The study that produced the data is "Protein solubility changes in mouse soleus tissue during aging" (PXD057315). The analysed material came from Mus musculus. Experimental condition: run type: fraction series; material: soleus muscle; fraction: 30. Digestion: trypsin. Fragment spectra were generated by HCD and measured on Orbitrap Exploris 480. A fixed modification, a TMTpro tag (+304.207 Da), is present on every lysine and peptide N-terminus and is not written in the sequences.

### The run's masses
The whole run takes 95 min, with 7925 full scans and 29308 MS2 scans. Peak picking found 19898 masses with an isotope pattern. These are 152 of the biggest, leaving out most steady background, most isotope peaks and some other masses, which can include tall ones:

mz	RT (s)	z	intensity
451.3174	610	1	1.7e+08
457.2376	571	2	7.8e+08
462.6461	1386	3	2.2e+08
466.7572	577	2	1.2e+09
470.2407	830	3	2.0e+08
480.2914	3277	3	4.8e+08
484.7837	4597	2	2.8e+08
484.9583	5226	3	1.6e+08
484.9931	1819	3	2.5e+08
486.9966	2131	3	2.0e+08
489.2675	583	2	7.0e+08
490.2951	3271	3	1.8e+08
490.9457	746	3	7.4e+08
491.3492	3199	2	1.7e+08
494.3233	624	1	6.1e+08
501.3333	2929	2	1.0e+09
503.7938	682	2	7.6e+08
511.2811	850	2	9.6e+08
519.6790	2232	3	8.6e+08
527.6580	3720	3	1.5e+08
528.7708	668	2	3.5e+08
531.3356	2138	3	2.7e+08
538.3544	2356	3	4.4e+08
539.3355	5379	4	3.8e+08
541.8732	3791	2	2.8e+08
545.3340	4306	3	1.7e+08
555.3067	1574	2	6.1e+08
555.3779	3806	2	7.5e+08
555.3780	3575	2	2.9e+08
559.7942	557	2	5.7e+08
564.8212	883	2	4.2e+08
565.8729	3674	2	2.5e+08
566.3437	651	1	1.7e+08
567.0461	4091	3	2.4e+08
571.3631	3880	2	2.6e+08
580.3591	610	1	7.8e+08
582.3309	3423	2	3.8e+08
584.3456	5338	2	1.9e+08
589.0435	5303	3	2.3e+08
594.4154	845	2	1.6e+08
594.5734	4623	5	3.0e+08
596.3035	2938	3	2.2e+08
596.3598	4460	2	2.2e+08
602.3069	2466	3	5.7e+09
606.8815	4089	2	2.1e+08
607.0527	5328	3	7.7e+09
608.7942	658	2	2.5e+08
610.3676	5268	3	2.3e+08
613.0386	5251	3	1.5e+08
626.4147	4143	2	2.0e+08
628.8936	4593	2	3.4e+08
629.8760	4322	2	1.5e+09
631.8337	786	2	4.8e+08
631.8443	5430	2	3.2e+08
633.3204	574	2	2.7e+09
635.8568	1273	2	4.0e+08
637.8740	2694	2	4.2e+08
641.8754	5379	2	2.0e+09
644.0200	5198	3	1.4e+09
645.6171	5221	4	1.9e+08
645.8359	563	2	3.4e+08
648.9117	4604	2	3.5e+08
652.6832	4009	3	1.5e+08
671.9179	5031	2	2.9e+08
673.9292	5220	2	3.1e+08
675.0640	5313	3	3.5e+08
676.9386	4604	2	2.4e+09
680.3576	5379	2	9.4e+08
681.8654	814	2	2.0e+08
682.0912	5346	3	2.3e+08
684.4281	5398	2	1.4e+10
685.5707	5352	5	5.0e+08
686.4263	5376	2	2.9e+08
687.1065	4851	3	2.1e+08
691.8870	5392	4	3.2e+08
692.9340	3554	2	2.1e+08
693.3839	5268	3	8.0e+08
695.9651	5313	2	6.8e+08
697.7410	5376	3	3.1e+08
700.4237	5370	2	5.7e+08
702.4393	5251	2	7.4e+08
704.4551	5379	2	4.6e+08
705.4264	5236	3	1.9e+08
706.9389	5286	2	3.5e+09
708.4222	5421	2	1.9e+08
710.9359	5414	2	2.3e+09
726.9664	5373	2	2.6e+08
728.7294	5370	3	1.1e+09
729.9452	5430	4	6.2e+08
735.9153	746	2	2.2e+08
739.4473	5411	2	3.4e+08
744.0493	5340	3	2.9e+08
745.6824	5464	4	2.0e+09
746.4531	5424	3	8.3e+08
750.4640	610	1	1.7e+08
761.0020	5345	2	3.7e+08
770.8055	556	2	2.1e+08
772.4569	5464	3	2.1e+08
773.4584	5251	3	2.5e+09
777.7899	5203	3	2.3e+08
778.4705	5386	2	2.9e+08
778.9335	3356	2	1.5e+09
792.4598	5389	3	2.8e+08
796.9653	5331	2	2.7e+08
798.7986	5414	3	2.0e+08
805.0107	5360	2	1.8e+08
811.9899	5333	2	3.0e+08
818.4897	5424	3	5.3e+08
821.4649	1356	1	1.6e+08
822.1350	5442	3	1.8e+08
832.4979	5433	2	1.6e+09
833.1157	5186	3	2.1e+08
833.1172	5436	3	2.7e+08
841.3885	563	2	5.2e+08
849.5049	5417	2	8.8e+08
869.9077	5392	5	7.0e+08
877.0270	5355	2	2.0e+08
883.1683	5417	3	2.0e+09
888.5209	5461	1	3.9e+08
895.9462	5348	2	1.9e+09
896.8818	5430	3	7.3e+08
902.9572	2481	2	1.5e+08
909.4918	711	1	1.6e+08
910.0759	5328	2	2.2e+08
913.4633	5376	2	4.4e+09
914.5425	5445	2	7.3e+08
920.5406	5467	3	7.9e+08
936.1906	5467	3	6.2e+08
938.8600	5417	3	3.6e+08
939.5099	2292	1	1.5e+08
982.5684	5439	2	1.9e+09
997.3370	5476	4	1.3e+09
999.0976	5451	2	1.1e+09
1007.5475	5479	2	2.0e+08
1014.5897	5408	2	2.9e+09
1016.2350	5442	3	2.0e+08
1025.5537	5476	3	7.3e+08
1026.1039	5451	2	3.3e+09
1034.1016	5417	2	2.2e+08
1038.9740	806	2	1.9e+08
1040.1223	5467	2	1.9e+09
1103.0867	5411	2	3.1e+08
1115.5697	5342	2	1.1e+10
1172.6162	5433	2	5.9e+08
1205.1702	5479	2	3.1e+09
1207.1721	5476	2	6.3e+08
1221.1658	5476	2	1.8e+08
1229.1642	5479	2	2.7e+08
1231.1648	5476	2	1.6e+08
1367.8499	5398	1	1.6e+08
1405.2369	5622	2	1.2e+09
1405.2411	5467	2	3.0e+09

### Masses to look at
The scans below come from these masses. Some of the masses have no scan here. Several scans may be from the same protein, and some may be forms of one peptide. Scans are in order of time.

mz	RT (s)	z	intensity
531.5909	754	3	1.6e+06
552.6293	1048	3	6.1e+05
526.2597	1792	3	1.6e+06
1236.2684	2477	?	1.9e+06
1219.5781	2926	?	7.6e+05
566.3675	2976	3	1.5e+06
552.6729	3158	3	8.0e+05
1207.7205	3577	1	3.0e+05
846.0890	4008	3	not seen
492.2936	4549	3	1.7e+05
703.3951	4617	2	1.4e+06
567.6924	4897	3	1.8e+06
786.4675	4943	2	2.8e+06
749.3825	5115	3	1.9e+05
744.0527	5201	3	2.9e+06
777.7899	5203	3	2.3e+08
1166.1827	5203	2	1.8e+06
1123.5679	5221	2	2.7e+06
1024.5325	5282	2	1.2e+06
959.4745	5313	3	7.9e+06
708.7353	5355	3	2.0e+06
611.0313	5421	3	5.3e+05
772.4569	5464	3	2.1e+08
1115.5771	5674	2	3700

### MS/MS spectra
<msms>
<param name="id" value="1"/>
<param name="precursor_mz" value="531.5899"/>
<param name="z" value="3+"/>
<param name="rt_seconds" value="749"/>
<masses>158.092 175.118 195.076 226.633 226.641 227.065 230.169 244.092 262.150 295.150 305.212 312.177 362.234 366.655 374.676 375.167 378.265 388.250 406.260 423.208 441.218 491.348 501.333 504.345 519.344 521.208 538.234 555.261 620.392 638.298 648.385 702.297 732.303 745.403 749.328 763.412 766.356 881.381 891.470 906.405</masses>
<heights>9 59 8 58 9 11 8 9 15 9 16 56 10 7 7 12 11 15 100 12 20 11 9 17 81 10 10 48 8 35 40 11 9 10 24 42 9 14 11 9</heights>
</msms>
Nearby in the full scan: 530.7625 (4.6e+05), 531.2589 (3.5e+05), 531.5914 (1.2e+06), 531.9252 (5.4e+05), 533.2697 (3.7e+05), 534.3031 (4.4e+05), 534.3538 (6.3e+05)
Peptide matches:
1. TLEDQM(ox)NEHR: 99%
Assignments: 175.118 -> y1 | 312.177 -> y2 | 441.218 -> y3 | 555.261 -> y4 | 702.297 -> y5 | 406.260 -> b1 | 519.344 -> b2 | 648.385 -> b3 | 763.412 -> b4 | 891.470 -> b5 | 158.092 -> y1-NH3 | 295.150 -> y2-NH3 | 423.208 -> y3-H2O | 538.234 -> y4-NH3 | 638.298 -> y5-CH4SO | 766.356 -> y6-CH4SO | 881.381 -> y7-CH4SO | 501.333 -> b2-H2O | 745.403 -> b4-H2O | 378.265 -> a1 | 491.348 -> a2 | 620.392 -> a3 | 244.092 -> DQ internal | 305.212 -> whole tag

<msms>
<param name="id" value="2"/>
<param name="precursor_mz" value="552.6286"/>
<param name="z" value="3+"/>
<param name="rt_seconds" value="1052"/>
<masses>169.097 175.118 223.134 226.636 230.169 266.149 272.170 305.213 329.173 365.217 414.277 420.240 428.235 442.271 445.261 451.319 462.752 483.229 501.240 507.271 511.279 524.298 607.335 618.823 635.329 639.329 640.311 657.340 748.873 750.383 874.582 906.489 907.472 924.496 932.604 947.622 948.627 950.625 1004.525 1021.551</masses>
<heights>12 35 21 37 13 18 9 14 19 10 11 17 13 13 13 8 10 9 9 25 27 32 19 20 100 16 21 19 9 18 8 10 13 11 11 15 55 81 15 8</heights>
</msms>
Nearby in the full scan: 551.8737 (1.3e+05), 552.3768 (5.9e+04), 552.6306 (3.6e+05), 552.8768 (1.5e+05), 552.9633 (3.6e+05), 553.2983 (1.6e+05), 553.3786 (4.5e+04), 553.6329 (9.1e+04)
Peptide matches:
1. DSQPPAVPDNRR: 99%
Assignments: 175.118 -> y1 | 445.261 -> y3 | 223.134 -> y3^2+ | 657.340 -> y5 | 329.173 -> y5^2+ | 924.496 -> y8 | 462.752 -> y8^2+ | 1021.551 -> y9 | 511.279 -> y9^2+ | 618.823 -> y11^2+ | 420.240 -> b1 | 507.271 -> b2 | 635.329 -> b3 | 428.235 -> y3-NH3 | 639.329 -> y5-H2O | 640.311 -> y5-NH3 | 906.489 -> y8-H2O | 907.472 -> y8-NH3 | 1004.525 -> y9-NH3 | 607.335 -> a3 | 169.097 -> PA internal | 266.149 -> PPA internal | 365.217 -> PPAV internal | 483.229 -> PDNR internal | 305.213 -> whole tag

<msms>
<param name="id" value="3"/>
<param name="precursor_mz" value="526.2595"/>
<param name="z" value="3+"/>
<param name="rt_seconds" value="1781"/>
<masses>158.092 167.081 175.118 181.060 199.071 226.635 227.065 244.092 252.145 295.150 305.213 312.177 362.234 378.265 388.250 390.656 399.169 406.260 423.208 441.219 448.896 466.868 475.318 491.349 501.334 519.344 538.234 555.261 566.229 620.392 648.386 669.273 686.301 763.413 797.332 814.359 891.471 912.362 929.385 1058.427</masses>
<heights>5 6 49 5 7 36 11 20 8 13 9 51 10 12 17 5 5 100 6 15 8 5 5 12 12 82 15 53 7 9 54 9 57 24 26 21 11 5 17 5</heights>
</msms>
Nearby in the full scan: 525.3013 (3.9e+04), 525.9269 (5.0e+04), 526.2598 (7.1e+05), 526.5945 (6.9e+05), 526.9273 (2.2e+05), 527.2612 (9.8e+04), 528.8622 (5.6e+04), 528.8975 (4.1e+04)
Compared with scan 1, this peptide measures about 15.99 Da lighter. Shared peaks include that scan's b2, b3, b4, b5, y1, y2, y3 and y4. Moved by the same mass: scan 1's y5 to 686.301.
Peptide matches:
1. TLEDQMNEHR: 99%
Assignments: 175.118 -> y1 | 312.177 -> y2 | 441.219 -> y3 | 555.261 -> y4 | 686.301 -> y5 | 814.359 -> y6 | 929.385 -> y7 | 1058.427 -> y8 | 406.260 -> b1 | 519.344 -> b2 | 648.386 -> b3 | 763.413 -> b4 | 891.471 -> b5 | 158.092 -> y1-NH3 | 295.150 -> y2-NH3 | 423.208 -> y3-H2O | 538.234 -> y4-NH3 | 669.273 -> y5-NH3 | 797.332 -> y6-NH3 | 399.169 -> y6-NH3^2+ | 912.362 -> y7-NH3 | 501.334 -> b2-H2O | 378.265 -> a1 | 491.349 -> a2 | 620.392 -> a3 | 244.092 -> DQ internal | 305.213 -> whole tag

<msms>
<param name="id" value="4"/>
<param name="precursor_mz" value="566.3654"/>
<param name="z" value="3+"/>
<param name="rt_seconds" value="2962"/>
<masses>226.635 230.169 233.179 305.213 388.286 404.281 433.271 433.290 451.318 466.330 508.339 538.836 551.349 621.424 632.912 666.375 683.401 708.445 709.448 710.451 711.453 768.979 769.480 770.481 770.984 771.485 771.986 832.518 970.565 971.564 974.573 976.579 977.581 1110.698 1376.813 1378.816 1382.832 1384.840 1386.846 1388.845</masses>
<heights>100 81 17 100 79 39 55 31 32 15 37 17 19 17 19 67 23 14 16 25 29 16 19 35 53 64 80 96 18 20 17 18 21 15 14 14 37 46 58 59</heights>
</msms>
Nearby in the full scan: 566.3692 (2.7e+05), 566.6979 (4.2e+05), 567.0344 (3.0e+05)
Peptide matches:
1. QKPNLGK: 99%
Assignments: 451.318 -> y1 | 508.339 -> y2 | 621.424 -> y3 | 832.518 -> y5 | 632.912 -> y6^2+ | 433.271 -> b1 | 433.290 -> b2^2+ | 538.836 -> b4^2+ | 305.213 -> whole tag

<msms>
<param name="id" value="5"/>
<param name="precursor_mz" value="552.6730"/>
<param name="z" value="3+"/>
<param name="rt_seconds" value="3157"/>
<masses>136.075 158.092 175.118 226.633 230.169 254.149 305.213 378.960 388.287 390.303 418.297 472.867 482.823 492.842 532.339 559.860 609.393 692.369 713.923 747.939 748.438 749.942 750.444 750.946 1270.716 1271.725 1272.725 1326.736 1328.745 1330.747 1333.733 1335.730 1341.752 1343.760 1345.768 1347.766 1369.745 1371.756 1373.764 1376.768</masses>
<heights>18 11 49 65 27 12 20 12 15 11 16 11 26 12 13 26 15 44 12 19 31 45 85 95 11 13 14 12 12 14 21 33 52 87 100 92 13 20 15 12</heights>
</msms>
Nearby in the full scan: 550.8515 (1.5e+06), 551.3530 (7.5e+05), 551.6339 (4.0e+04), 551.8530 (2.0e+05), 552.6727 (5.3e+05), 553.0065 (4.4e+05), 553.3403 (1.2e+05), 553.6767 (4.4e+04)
Peptide matches:
1. LNKPGVYTR: 99%
Assignments: 175.118 -> y1 | 692.369 -> y6 | 418.297 -> b1 | 532.339 -> b2 | 482.823 -> b3^2+ | 559.860 -> b5^2+ | 609.393 -> b6^2+ | 158.092 -> y1-NH3 | 390.303 -> a1 | 136.075 -> immonium Y | 305.213 -> whole tag

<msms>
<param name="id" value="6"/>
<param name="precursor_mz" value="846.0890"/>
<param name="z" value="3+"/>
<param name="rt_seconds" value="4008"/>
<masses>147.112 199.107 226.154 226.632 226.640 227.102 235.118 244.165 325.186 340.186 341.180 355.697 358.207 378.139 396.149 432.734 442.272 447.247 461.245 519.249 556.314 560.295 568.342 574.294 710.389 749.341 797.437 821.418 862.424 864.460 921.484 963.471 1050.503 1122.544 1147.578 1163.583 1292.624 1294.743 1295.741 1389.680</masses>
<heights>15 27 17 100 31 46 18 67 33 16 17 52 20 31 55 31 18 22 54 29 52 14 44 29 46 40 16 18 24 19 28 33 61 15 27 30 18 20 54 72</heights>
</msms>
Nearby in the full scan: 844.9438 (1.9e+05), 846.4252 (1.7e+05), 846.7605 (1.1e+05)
Peptide matches:
1. HGGPGPGGPEPELSTITEGSEAR: 99%
Assignments: 519.249 -> y5 | 749.341 -> y7 | 862.424 -> y8 | 963.471 -> y9 | 1050.503 -> y10 | 1163.583 -> y11 | 1292.624 -> y12 | 1389.680 -> y13 | 442.272 -> b1 | 556.314 -> b3 | 710.389 -> b5 | 355.697 -> b5^2+ | 864.460 -> b7 | 432.734 -> b7^2+ | 921.484 -> b8 | 461.245 -> b8^2+ | 1147.578 -> b10 | 574.294 -> b10^2+ | 199.107 -> PE-CO internal | 227.102 -> PE internal | 340.186 -> PEL internal

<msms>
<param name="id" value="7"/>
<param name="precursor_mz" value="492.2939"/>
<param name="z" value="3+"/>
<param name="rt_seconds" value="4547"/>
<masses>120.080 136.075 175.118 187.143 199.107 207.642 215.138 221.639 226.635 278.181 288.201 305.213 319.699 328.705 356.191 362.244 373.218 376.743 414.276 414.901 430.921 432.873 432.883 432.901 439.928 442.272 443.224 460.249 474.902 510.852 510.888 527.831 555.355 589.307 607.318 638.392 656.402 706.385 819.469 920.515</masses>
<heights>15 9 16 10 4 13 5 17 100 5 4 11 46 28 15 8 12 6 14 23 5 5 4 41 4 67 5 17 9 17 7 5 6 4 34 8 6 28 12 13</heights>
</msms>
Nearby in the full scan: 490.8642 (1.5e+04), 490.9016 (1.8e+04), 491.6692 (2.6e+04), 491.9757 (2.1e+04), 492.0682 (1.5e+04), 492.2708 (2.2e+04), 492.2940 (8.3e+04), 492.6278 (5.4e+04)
Peptide matches:
1. HITLVFSPTR: 99%
Assignments: 175.118 -> y1 | 373.218 -> y3 | 460.249 -> y4 | 607.318 -> y5 | 706.385 -> y6 | 819.469 -> y7 | 920.515 -> y8 | 442.272 -> b1 | 221.639 -> b1^2+ | 555.355 -> b2 | 278.181 -> b2^2+ | 656.402 -> b3 | 328.705 -> b3^2+ | 356.191 -> y3-NH3 | 443.224 -> y4-NH3 | 589.307 -> y5-H2O | 638.392 -> b3-H2O | 319.699 -> b3-H2O^2+ | 414.276 -> a1 | 187.143 -> IT-CO internal | 199.107 -> PT internal | 215.138 -> IT internal | 120.080 -> immonium F | 305.213 -> whole tag

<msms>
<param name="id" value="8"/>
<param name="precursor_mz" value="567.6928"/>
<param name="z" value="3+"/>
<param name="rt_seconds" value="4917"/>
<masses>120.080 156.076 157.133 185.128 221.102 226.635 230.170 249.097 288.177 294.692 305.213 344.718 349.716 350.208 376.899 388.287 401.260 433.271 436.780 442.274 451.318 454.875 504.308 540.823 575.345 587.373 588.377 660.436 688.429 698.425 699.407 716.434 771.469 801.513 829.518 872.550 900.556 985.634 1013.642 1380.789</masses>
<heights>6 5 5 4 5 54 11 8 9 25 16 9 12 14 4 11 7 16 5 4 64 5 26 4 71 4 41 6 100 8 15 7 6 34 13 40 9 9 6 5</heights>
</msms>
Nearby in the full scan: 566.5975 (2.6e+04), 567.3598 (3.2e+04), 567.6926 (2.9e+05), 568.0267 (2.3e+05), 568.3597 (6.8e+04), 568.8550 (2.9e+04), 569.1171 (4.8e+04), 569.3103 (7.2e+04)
Peptide matches:
1. QAALLALQHK: 99%
Assignments: 451.318 -> y1 | 588.377 -> y2 | 294.692 -> y2^2+ | 716.434 -> y3 | 829.518 -> y4 | 900.556 -> y5 | 1013.642 -> y6 | 433.271 -> b1 | 504.308 -> b2 | 575.345 -> b3 | 688.429 -> b4 | 801.513 -> b5 | 872.550 -> b6 | 985.634 -> b7 | 698.425 -> y3-H2O | 699.407 -> y3-NH3 | 350.208 -> y3-NH3^2+ | 660.436 -> a4 | 157.133 -> AL-CO internal | 185.128 -> AL internal | 305.213 -> whole tag

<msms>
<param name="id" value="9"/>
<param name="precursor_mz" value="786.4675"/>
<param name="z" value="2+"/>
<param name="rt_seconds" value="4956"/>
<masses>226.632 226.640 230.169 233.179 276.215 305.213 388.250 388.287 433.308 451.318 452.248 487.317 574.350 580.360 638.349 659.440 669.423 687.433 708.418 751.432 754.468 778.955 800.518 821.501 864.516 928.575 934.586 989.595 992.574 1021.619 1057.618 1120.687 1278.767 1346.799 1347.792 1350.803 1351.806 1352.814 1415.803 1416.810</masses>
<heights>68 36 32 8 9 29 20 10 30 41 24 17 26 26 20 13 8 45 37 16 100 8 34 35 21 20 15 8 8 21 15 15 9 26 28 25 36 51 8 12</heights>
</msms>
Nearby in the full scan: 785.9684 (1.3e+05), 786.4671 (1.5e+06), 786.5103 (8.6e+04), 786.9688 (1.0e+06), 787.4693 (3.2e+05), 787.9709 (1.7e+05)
Peptide matches:
1. M(ox)VSLLQEK: 99%
Assignments: 451.318 -> y1 | 580.360 -> y2 | 708.418 -> y3 | 821.501 -> y4 | 934.586 -> y5 | 1021.619 -> y6 | 1120.687 -> y7 | 452.248 -> b1 | 638.349 -> b3 | 751.432 -> b4 | 864.516 -> b5 | 992.574 -> b6 | 433.308 -> y1-H2O | 487.317 -> b2-CH4SO | 574.350 -> b3-CH4SO | 687.433 -> b4-CH4SO | 800.518 -> b5-CH4SO | 928.575 -> b6-CH4SO | 1057.618 -> b7-CH4SO | 754.468 -> precursor-CH4SO^2+ | 305.213 -> whole tag

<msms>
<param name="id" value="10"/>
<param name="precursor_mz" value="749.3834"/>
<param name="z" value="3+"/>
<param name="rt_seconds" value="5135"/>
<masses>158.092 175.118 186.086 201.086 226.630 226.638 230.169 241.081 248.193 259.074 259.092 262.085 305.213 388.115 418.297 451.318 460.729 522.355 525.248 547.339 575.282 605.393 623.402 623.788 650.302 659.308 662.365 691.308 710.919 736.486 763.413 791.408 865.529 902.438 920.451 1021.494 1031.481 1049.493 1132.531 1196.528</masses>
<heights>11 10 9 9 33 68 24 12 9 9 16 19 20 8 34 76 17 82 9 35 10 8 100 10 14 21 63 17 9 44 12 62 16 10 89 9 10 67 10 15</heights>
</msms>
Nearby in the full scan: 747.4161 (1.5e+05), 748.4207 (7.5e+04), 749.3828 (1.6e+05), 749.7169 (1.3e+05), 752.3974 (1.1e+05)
Peptide matches:
1. LEDEEEM(ox)NAELTAK: 99%
Assignments: 451.318 -> y1 | 522.355 -> y2 | 623.402 -> y3 | 736.486 -> y4 | 865.529 -> y5 | 418.297 -> b1 | 547.339 -> b2 | 662.365 -> b3 | 791.408 -> b4 | 920.451 -> b5 | 1049.493 -> b6 | 1196.528 -> b7 | 605.393 -> y3-H2O | 902.438 -> b5-H2O | 1031.481 -> b6-H2O | 1132.531 -> b7-CH4SO | 763.413 -> a4 | 1021.494 -> a6 | 158.092 -> NA-CO internal | 186.086 -> NA internal | 201.086 -> AE internal | 241.081 -> EE-H2O internal | 259.092 -> EE internal | 262.085 -> M(ox)N internal | 305.213 -> whole tag

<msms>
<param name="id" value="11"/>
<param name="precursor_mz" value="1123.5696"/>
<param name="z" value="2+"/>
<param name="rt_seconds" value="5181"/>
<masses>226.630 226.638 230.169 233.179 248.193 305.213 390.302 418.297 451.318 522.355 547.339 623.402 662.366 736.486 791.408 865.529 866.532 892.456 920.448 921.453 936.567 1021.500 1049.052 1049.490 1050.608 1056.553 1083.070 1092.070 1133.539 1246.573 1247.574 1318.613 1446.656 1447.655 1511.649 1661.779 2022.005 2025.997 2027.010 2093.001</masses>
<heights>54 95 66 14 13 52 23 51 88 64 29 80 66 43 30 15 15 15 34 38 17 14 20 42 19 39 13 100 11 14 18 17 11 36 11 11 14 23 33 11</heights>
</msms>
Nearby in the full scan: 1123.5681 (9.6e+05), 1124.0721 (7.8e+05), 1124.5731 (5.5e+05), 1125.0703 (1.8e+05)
The same neutral mass as scan 10, at another charge. Shared peaks include scan 10's b4, b5, b6, y1, y2, y3, y4 and y5.
Peptide matches:
1. LEDEEEM(ox)NAELTAK: 99%
Assignments: 451.318 -> y1 | 522.355 -> y2 | 623.402 -> y3 | 736.486 -> y4 | 865.529 -> y5 | 936.567 -> y6 | 1050.608 -> y7 | 418.297 -> b1 | 547.339 -> b2 | 662.366 -> b3 | 791.408 -> b4 | 920.448 -> b5 | 1049.490 -> b6 | 1246.573 -> b8-CH4SO | 1446.656 -> b10-CH4SO | 390.302 -> a1 | 892.456 -> a5 | 1021.500 -> a6 | 305.213 -> whole tag | 866.532 -> y5 M+1 | 921.453 -> b5 M+1 | 1247.574 -> b8-CH4SO M+1

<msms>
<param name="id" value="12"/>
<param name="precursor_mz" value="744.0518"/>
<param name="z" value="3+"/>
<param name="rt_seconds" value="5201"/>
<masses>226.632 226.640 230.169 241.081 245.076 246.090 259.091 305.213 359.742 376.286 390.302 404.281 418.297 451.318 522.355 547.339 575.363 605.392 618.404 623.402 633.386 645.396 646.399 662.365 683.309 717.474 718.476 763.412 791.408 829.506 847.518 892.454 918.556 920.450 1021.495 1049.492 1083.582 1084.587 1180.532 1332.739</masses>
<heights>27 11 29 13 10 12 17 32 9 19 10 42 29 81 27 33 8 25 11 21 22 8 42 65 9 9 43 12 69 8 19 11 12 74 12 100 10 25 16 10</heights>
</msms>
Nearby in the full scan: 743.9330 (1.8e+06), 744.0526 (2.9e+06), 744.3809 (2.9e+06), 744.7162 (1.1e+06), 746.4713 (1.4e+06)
Against scan 11, the neutral mass is about 15.99 Da lighter. Recurring here: that scan's b2, b3, b4, b5, b6, y1, y2 and y3.
Peptide matches:
1. LEDEEEMNAELTAK: 99%
Assignments: 451.318 -> y1 | 522.355 -> y2 | 623.402 -> y3 | 418.297 -> b1 | 547.339 -> b2 | 662.365 -> b3 | 791.408 -> b4 | 920.450 -> b5 | 1049.492 -> b6 | 1180.532 -> b7 | 605.392 -> y3-H2O | 718.476 -> y4-H2O | 359.742 -> y4-H2O^2+ | 847.518 -> y5-H2O | 918.556 -> y6-H2O | 390.302 -> a1 | 763.412 -> a4 | 892.454 -> a5 | 1021.495 -> a6 | 241.081 -> EE-H2O internal | 245.076 -> ED internal | 246.090 -> MN internal | 259.091 -> EE internal | 305.213 -> whole tag

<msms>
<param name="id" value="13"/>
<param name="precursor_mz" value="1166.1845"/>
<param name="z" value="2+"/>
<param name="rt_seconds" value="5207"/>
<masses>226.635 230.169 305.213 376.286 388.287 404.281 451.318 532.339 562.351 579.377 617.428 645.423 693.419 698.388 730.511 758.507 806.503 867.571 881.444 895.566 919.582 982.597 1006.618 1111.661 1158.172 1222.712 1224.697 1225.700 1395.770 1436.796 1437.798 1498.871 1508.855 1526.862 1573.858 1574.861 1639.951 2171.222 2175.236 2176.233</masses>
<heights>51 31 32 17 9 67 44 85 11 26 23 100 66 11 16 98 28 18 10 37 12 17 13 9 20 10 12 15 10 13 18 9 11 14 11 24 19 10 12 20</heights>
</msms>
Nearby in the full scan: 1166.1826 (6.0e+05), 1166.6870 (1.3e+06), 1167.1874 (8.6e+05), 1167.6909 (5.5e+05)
Peptide matches:
1. VQLLHSQNTSLINQK: 99%
Assignments: 451.318 -> y1 | 579.377 -> y2 | 693.419 -> y3 | 806.503 -> y4 | 919.582 -> y5 | 1006.618 -> y6 | 1436.796 -> y10 | 1573.858 -> y11 | 404.281 -> b1 | 532.339 -> b2 | 645.423 -> b3 | 758.507 -> b4 | 895.566 -> b5 | 982.597 -> b6 | 1224.697 -> b8 | 562.351 -> y2-NH3 | 376.286 -> a1 | 617.428 -> a3 | 730.511 -> a4 | 867.571 -> a5 | 305.213 -> whole tag | 1225.700 -> b8 M+1 | 1437.798 -> y10 M+1

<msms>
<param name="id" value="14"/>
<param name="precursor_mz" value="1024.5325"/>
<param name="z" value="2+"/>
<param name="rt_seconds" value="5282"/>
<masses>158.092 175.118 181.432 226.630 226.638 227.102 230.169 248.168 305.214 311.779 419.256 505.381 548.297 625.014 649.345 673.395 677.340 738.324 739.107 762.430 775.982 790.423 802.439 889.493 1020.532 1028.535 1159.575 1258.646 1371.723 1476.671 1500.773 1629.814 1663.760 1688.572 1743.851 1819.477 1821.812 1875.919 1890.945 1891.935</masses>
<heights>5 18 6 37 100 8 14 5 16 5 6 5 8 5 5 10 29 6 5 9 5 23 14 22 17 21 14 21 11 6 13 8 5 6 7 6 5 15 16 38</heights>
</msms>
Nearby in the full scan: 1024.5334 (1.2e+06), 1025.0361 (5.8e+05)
Peptide matches:
1. NEEIVMPEEQTGLVR: 99%
Assignments: 175.118 -> y1 | 673.395 -> y6 | 802.439 -> y7 | 1028.535 -> y9 | 1159.575 -> y10 | 1258.646 -> y11 | 1371.723 -> y12 | 1500.773 -> y13 | 1629.814 -> y14 | 419.256 -> b1 | 548.297 -> b2 | 677.340 -> b3 | 790.423 -> b4 | 889.493 -> b5 | 1020.532 -> b6 | 158.092 -> y1-NH3 | 649.345 -> a3 | 762.430 -> a4 | 227.102 -> PE internal | 305.214 -> whole tag

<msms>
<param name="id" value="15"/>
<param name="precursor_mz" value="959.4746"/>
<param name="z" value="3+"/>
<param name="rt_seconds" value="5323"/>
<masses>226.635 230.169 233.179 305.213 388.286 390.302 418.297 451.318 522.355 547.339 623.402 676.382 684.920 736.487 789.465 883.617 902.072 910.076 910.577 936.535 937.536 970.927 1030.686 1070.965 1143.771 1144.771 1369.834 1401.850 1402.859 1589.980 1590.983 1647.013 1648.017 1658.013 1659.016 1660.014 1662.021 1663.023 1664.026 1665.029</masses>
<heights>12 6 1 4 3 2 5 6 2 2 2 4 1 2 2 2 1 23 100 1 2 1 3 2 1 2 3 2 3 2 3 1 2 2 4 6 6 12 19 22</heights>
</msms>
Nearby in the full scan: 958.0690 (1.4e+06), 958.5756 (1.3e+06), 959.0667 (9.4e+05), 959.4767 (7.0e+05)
Relative to scan 12, this peptide measures about 646.27 Da heavier. The peaks in common include scan 12's y1, y2 and y3.
Peptide matches:
1. EMTERLEDEEEMNAELTAK: 90%
Assignments: 451.318 -> y1 | 522.355 -> y2 | 623.402 -> y3 | 736.487 -> y4 | 970.927 -> b13^2+ | 1070.965 -> b15^2+ | 305.213 -> whole tag

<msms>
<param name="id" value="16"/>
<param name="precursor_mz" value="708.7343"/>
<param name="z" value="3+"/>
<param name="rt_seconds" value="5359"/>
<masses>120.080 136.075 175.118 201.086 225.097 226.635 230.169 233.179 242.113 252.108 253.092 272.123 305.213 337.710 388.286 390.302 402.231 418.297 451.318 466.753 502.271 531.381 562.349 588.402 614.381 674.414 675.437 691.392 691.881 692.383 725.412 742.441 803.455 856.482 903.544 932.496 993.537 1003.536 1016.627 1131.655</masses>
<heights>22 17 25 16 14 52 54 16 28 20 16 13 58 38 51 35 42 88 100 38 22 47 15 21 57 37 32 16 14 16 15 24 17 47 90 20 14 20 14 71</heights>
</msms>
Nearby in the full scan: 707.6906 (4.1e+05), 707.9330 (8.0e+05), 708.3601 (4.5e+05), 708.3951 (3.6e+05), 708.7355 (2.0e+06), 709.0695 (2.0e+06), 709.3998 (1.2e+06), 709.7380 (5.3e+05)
Peptide matches:
1. LLGSLDIDHNQYK: 99%
Assignments: 451.318 -> y1 | 614.381 -> y2 | 742.441 -> y3 | 856.482 -> y4 | 993.537 -> y5 | 418.297 -> b1 | 531.381 -> b2 | 588.402 -> b3 | 675.437 -> b4 | 903.544 -> b6 | 1016.627 -> b7 | 1131.655 -> b8 | 691.881 -> b10^2+ | 725.412 -> y3-NH3 | 390.302 -> a1 | 225.097 -> DH-CO internal | 252.108 -> HN internal | 253.092 -> DH internal | 136.075 -> immonium Y | 305.213 -> whole tag | 692.383 -> b10^2+ M+1

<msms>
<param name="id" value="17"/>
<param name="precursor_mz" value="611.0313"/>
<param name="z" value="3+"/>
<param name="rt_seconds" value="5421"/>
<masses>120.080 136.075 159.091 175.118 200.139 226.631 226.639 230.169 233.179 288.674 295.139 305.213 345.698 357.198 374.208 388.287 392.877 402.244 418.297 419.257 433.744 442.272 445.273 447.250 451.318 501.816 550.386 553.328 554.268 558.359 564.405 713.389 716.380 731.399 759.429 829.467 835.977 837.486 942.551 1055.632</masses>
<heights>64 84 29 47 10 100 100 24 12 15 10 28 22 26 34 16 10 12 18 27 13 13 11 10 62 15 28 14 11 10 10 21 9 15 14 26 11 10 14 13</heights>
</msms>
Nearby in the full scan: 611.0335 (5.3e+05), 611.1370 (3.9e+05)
Peptide matches:
1. RDSLLIIQWNIR: 99%
Assignments: 175.118 -> y1 | 402.244 -> y3 | 716.380 -> y5 | 829.467 -> y6 | 942.551 -> y7 | 1055.632 -> y8 | 419.257 -> y10^3+ | 288.674 -> b2^2+ | 445.273 -> b5^2+ | 501.816 -> b6^2+ | 558.359 -> b7^2+ | 759.429 -> b4-NH3 | 159.091 -> immonium W | 305.213 -> whole tag

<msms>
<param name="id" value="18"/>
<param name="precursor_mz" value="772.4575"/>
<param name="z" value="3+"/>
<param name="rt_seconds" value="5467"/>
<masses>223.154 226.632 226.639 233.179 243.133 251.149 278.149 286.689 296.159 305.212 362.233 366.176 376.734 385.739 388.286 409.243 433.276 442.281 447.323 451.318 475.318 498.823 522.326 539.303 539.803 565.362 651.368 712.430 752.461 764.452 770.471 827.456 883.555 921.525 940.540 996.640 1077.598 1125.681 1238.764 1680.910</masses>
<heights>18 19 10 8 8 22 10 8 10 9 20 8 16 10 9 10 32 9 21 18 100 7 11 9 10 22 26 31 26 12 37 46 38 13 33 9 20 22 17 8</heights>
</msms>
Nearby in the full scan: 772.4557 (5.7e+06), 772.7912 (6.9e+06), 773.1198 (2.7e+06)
Peptide matches:
1. GLPPTLLELHLDFNK: 99%
Assignments: 451.318 -> y1 | 565.362 -> y2 | 712.430 -> y3 | 827.456 -> y4 | 940.540 -> y5 | 1077.598 -> y6 | 539.303 -> y6^2+ | 362.233 -> b1 | 475.318 -> b2 | 770.471 -> b5 | 883.555 -> b6 | 996.640 -> b7 | 1125.681 -> b8 | 1238.764 -> b9 | 752.461 -> b5-H2O | 447.323 -> a2 | 223.154 -> LH-CO internal | 243.133 -> LE internal | 251.149 -> LH internal | 278.149 -> PPT-H2O internal | 296.159 -> PPT internal | 366.176 -> HLD internal | 409.243 -> LPPT internal | 522.326 -> PPTLL internal | 651.368 -> PPTLLE internal | 305.212 -> whole tag | 539.803 -> y6^2+ M+1

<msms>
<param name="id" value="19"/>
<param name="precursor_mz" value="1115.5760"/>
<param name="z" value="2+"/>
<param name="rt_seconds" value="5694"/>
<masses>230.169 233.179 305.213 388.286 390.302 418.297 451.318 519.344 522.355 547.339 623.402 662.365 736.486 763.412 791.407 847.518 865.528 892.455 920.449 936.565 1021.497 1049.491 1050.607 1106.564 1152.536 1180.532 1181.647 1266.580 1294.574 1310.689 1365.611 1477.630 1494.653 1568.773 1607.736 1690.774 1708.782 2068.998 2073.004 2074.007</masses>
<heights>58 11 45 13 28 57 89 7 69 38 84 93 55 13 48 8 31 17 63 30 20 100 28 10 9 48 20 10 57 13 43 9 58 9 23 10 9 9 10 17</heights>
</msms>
Same neutral mass as scan 12, at another charge, but 8 min later. The peaks in common include that scan's b3, b4, b5, b6, b7, y1, y2 and y3.
Peptide matches:
1. LEDEEEMNAELTAK: 90%
Assignments: 451.318 -> y1 | 522.355 -> y2 | 623.402 -> y3 | 736.486 -> y4 | 865.528 -> y5 | 936.565 -> y6 | 1050.607 -> y7 | 1181.647 -> y8 | 1310.689 -> y9 | 1568.773 -> y11 | 418.297 -> b1 | 547.339 -> b2 | 662.365 -> b3 | 791.407 -> b4 | 920.449 -> b5 | 1049.491 -> b6 | 1180.532 -> b7 | 1294.574 -> b8 | 1365.611 -> b9 | 1494.653 -> b10 | 1607.736 -> b11 | 1708.782 -> b12 | 847.518 -> y5-H2O | 1477.630 -> b10-NH3 | 1690.774 -> b12-H2O | 390.302 -> a1 | 519.344 -> a2 | 763.412 -> a4 | 892.455 -> a5 | 1021.497 -> a6 | 1152.536 -> a7 | 1266.580 -> a8 | 1106.564 -> precursor-H2O^2+ | 305.213 -> whole tag

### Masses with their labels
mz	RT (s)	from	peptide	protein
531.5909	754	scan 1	TLEDQM(ox)NEHR	Myh7
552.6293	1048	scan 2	DSQPPAVPDNRR	Pcm1
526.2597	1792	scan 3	TLEDQMNEHR	Myh7
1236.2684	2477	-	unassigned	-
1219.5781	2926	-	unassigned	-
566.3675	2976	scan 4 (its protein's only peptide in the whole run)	QKPNLGK	Abce1 (rests on one peptide)
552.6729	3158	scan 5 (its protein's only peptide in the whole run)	LNKPGVYTR	Hgfac (rests on one peptide)
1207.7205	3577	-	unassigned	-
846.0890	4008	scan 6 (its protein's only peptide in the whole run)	HGGPGPGGPEPELSTITEGSEAR	Ppp1r13l (rests on one peptide)
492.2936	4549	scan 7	HITLVFSPTR	Nomo1
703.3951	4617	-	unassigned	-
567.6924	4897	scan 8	QAALLALQHK	Pcm1
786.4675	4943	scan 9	M(ox)VSLLQEK	Myh7 (or a close relative)
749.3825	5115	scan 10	LEDEEEM(ox)NAELTAK	Myh7 (or a close relative)
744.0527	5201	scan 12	LEDEEEMNAELTAK	Myh7 (or a close relative)
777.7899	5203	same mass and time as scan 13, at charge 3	VQLLHSQNTSLINQK	Myh7 (or a close relative)
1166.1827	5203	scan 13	VQLLHSQNTSLINQK	Myh7 (or a close relative)
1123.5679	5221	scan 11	LEDEEEM(ox)NAELTAK	Myh7 (or a close relative)
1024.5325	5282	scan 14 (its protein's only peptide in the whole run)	NEEIVMPEEQTGLVR	Gbf1 (rests on one peptide)
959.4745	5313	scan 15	EMTERLEDEEEMNAELTAK	Myh7 (or a close relative)
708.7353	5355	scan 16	LLGSLDIDHNQYK	Myh7 (or a close relative)
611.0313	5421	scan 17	RDSLLIIQWNIR	Myh7
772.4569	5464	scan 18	GLPPTLLELHLDFNK	Aspn
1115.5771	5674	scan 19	LEDEEEMNAELTAK	Myh7 (or a close relative)

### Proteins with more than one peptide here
- Scans 1, 3, 9, 10, 11, 12, 13, 15, 16, 17 and 19: 7 peptides of Myosin-7 (Myh7, Q91Z83). These scans cover residues 745-757, 808-819, 877-884, 921-939, 1251-1260 and 1713-1727 of its 1935 residues. 5 of the peptides could also come from a close relative.
- Scans 2 and 8: 2 peptides of Pericentriolar material 1 protein (Pcm1, Q9R0L6). These scans cover residues 300-309 and 355-366 of its 2025 residues.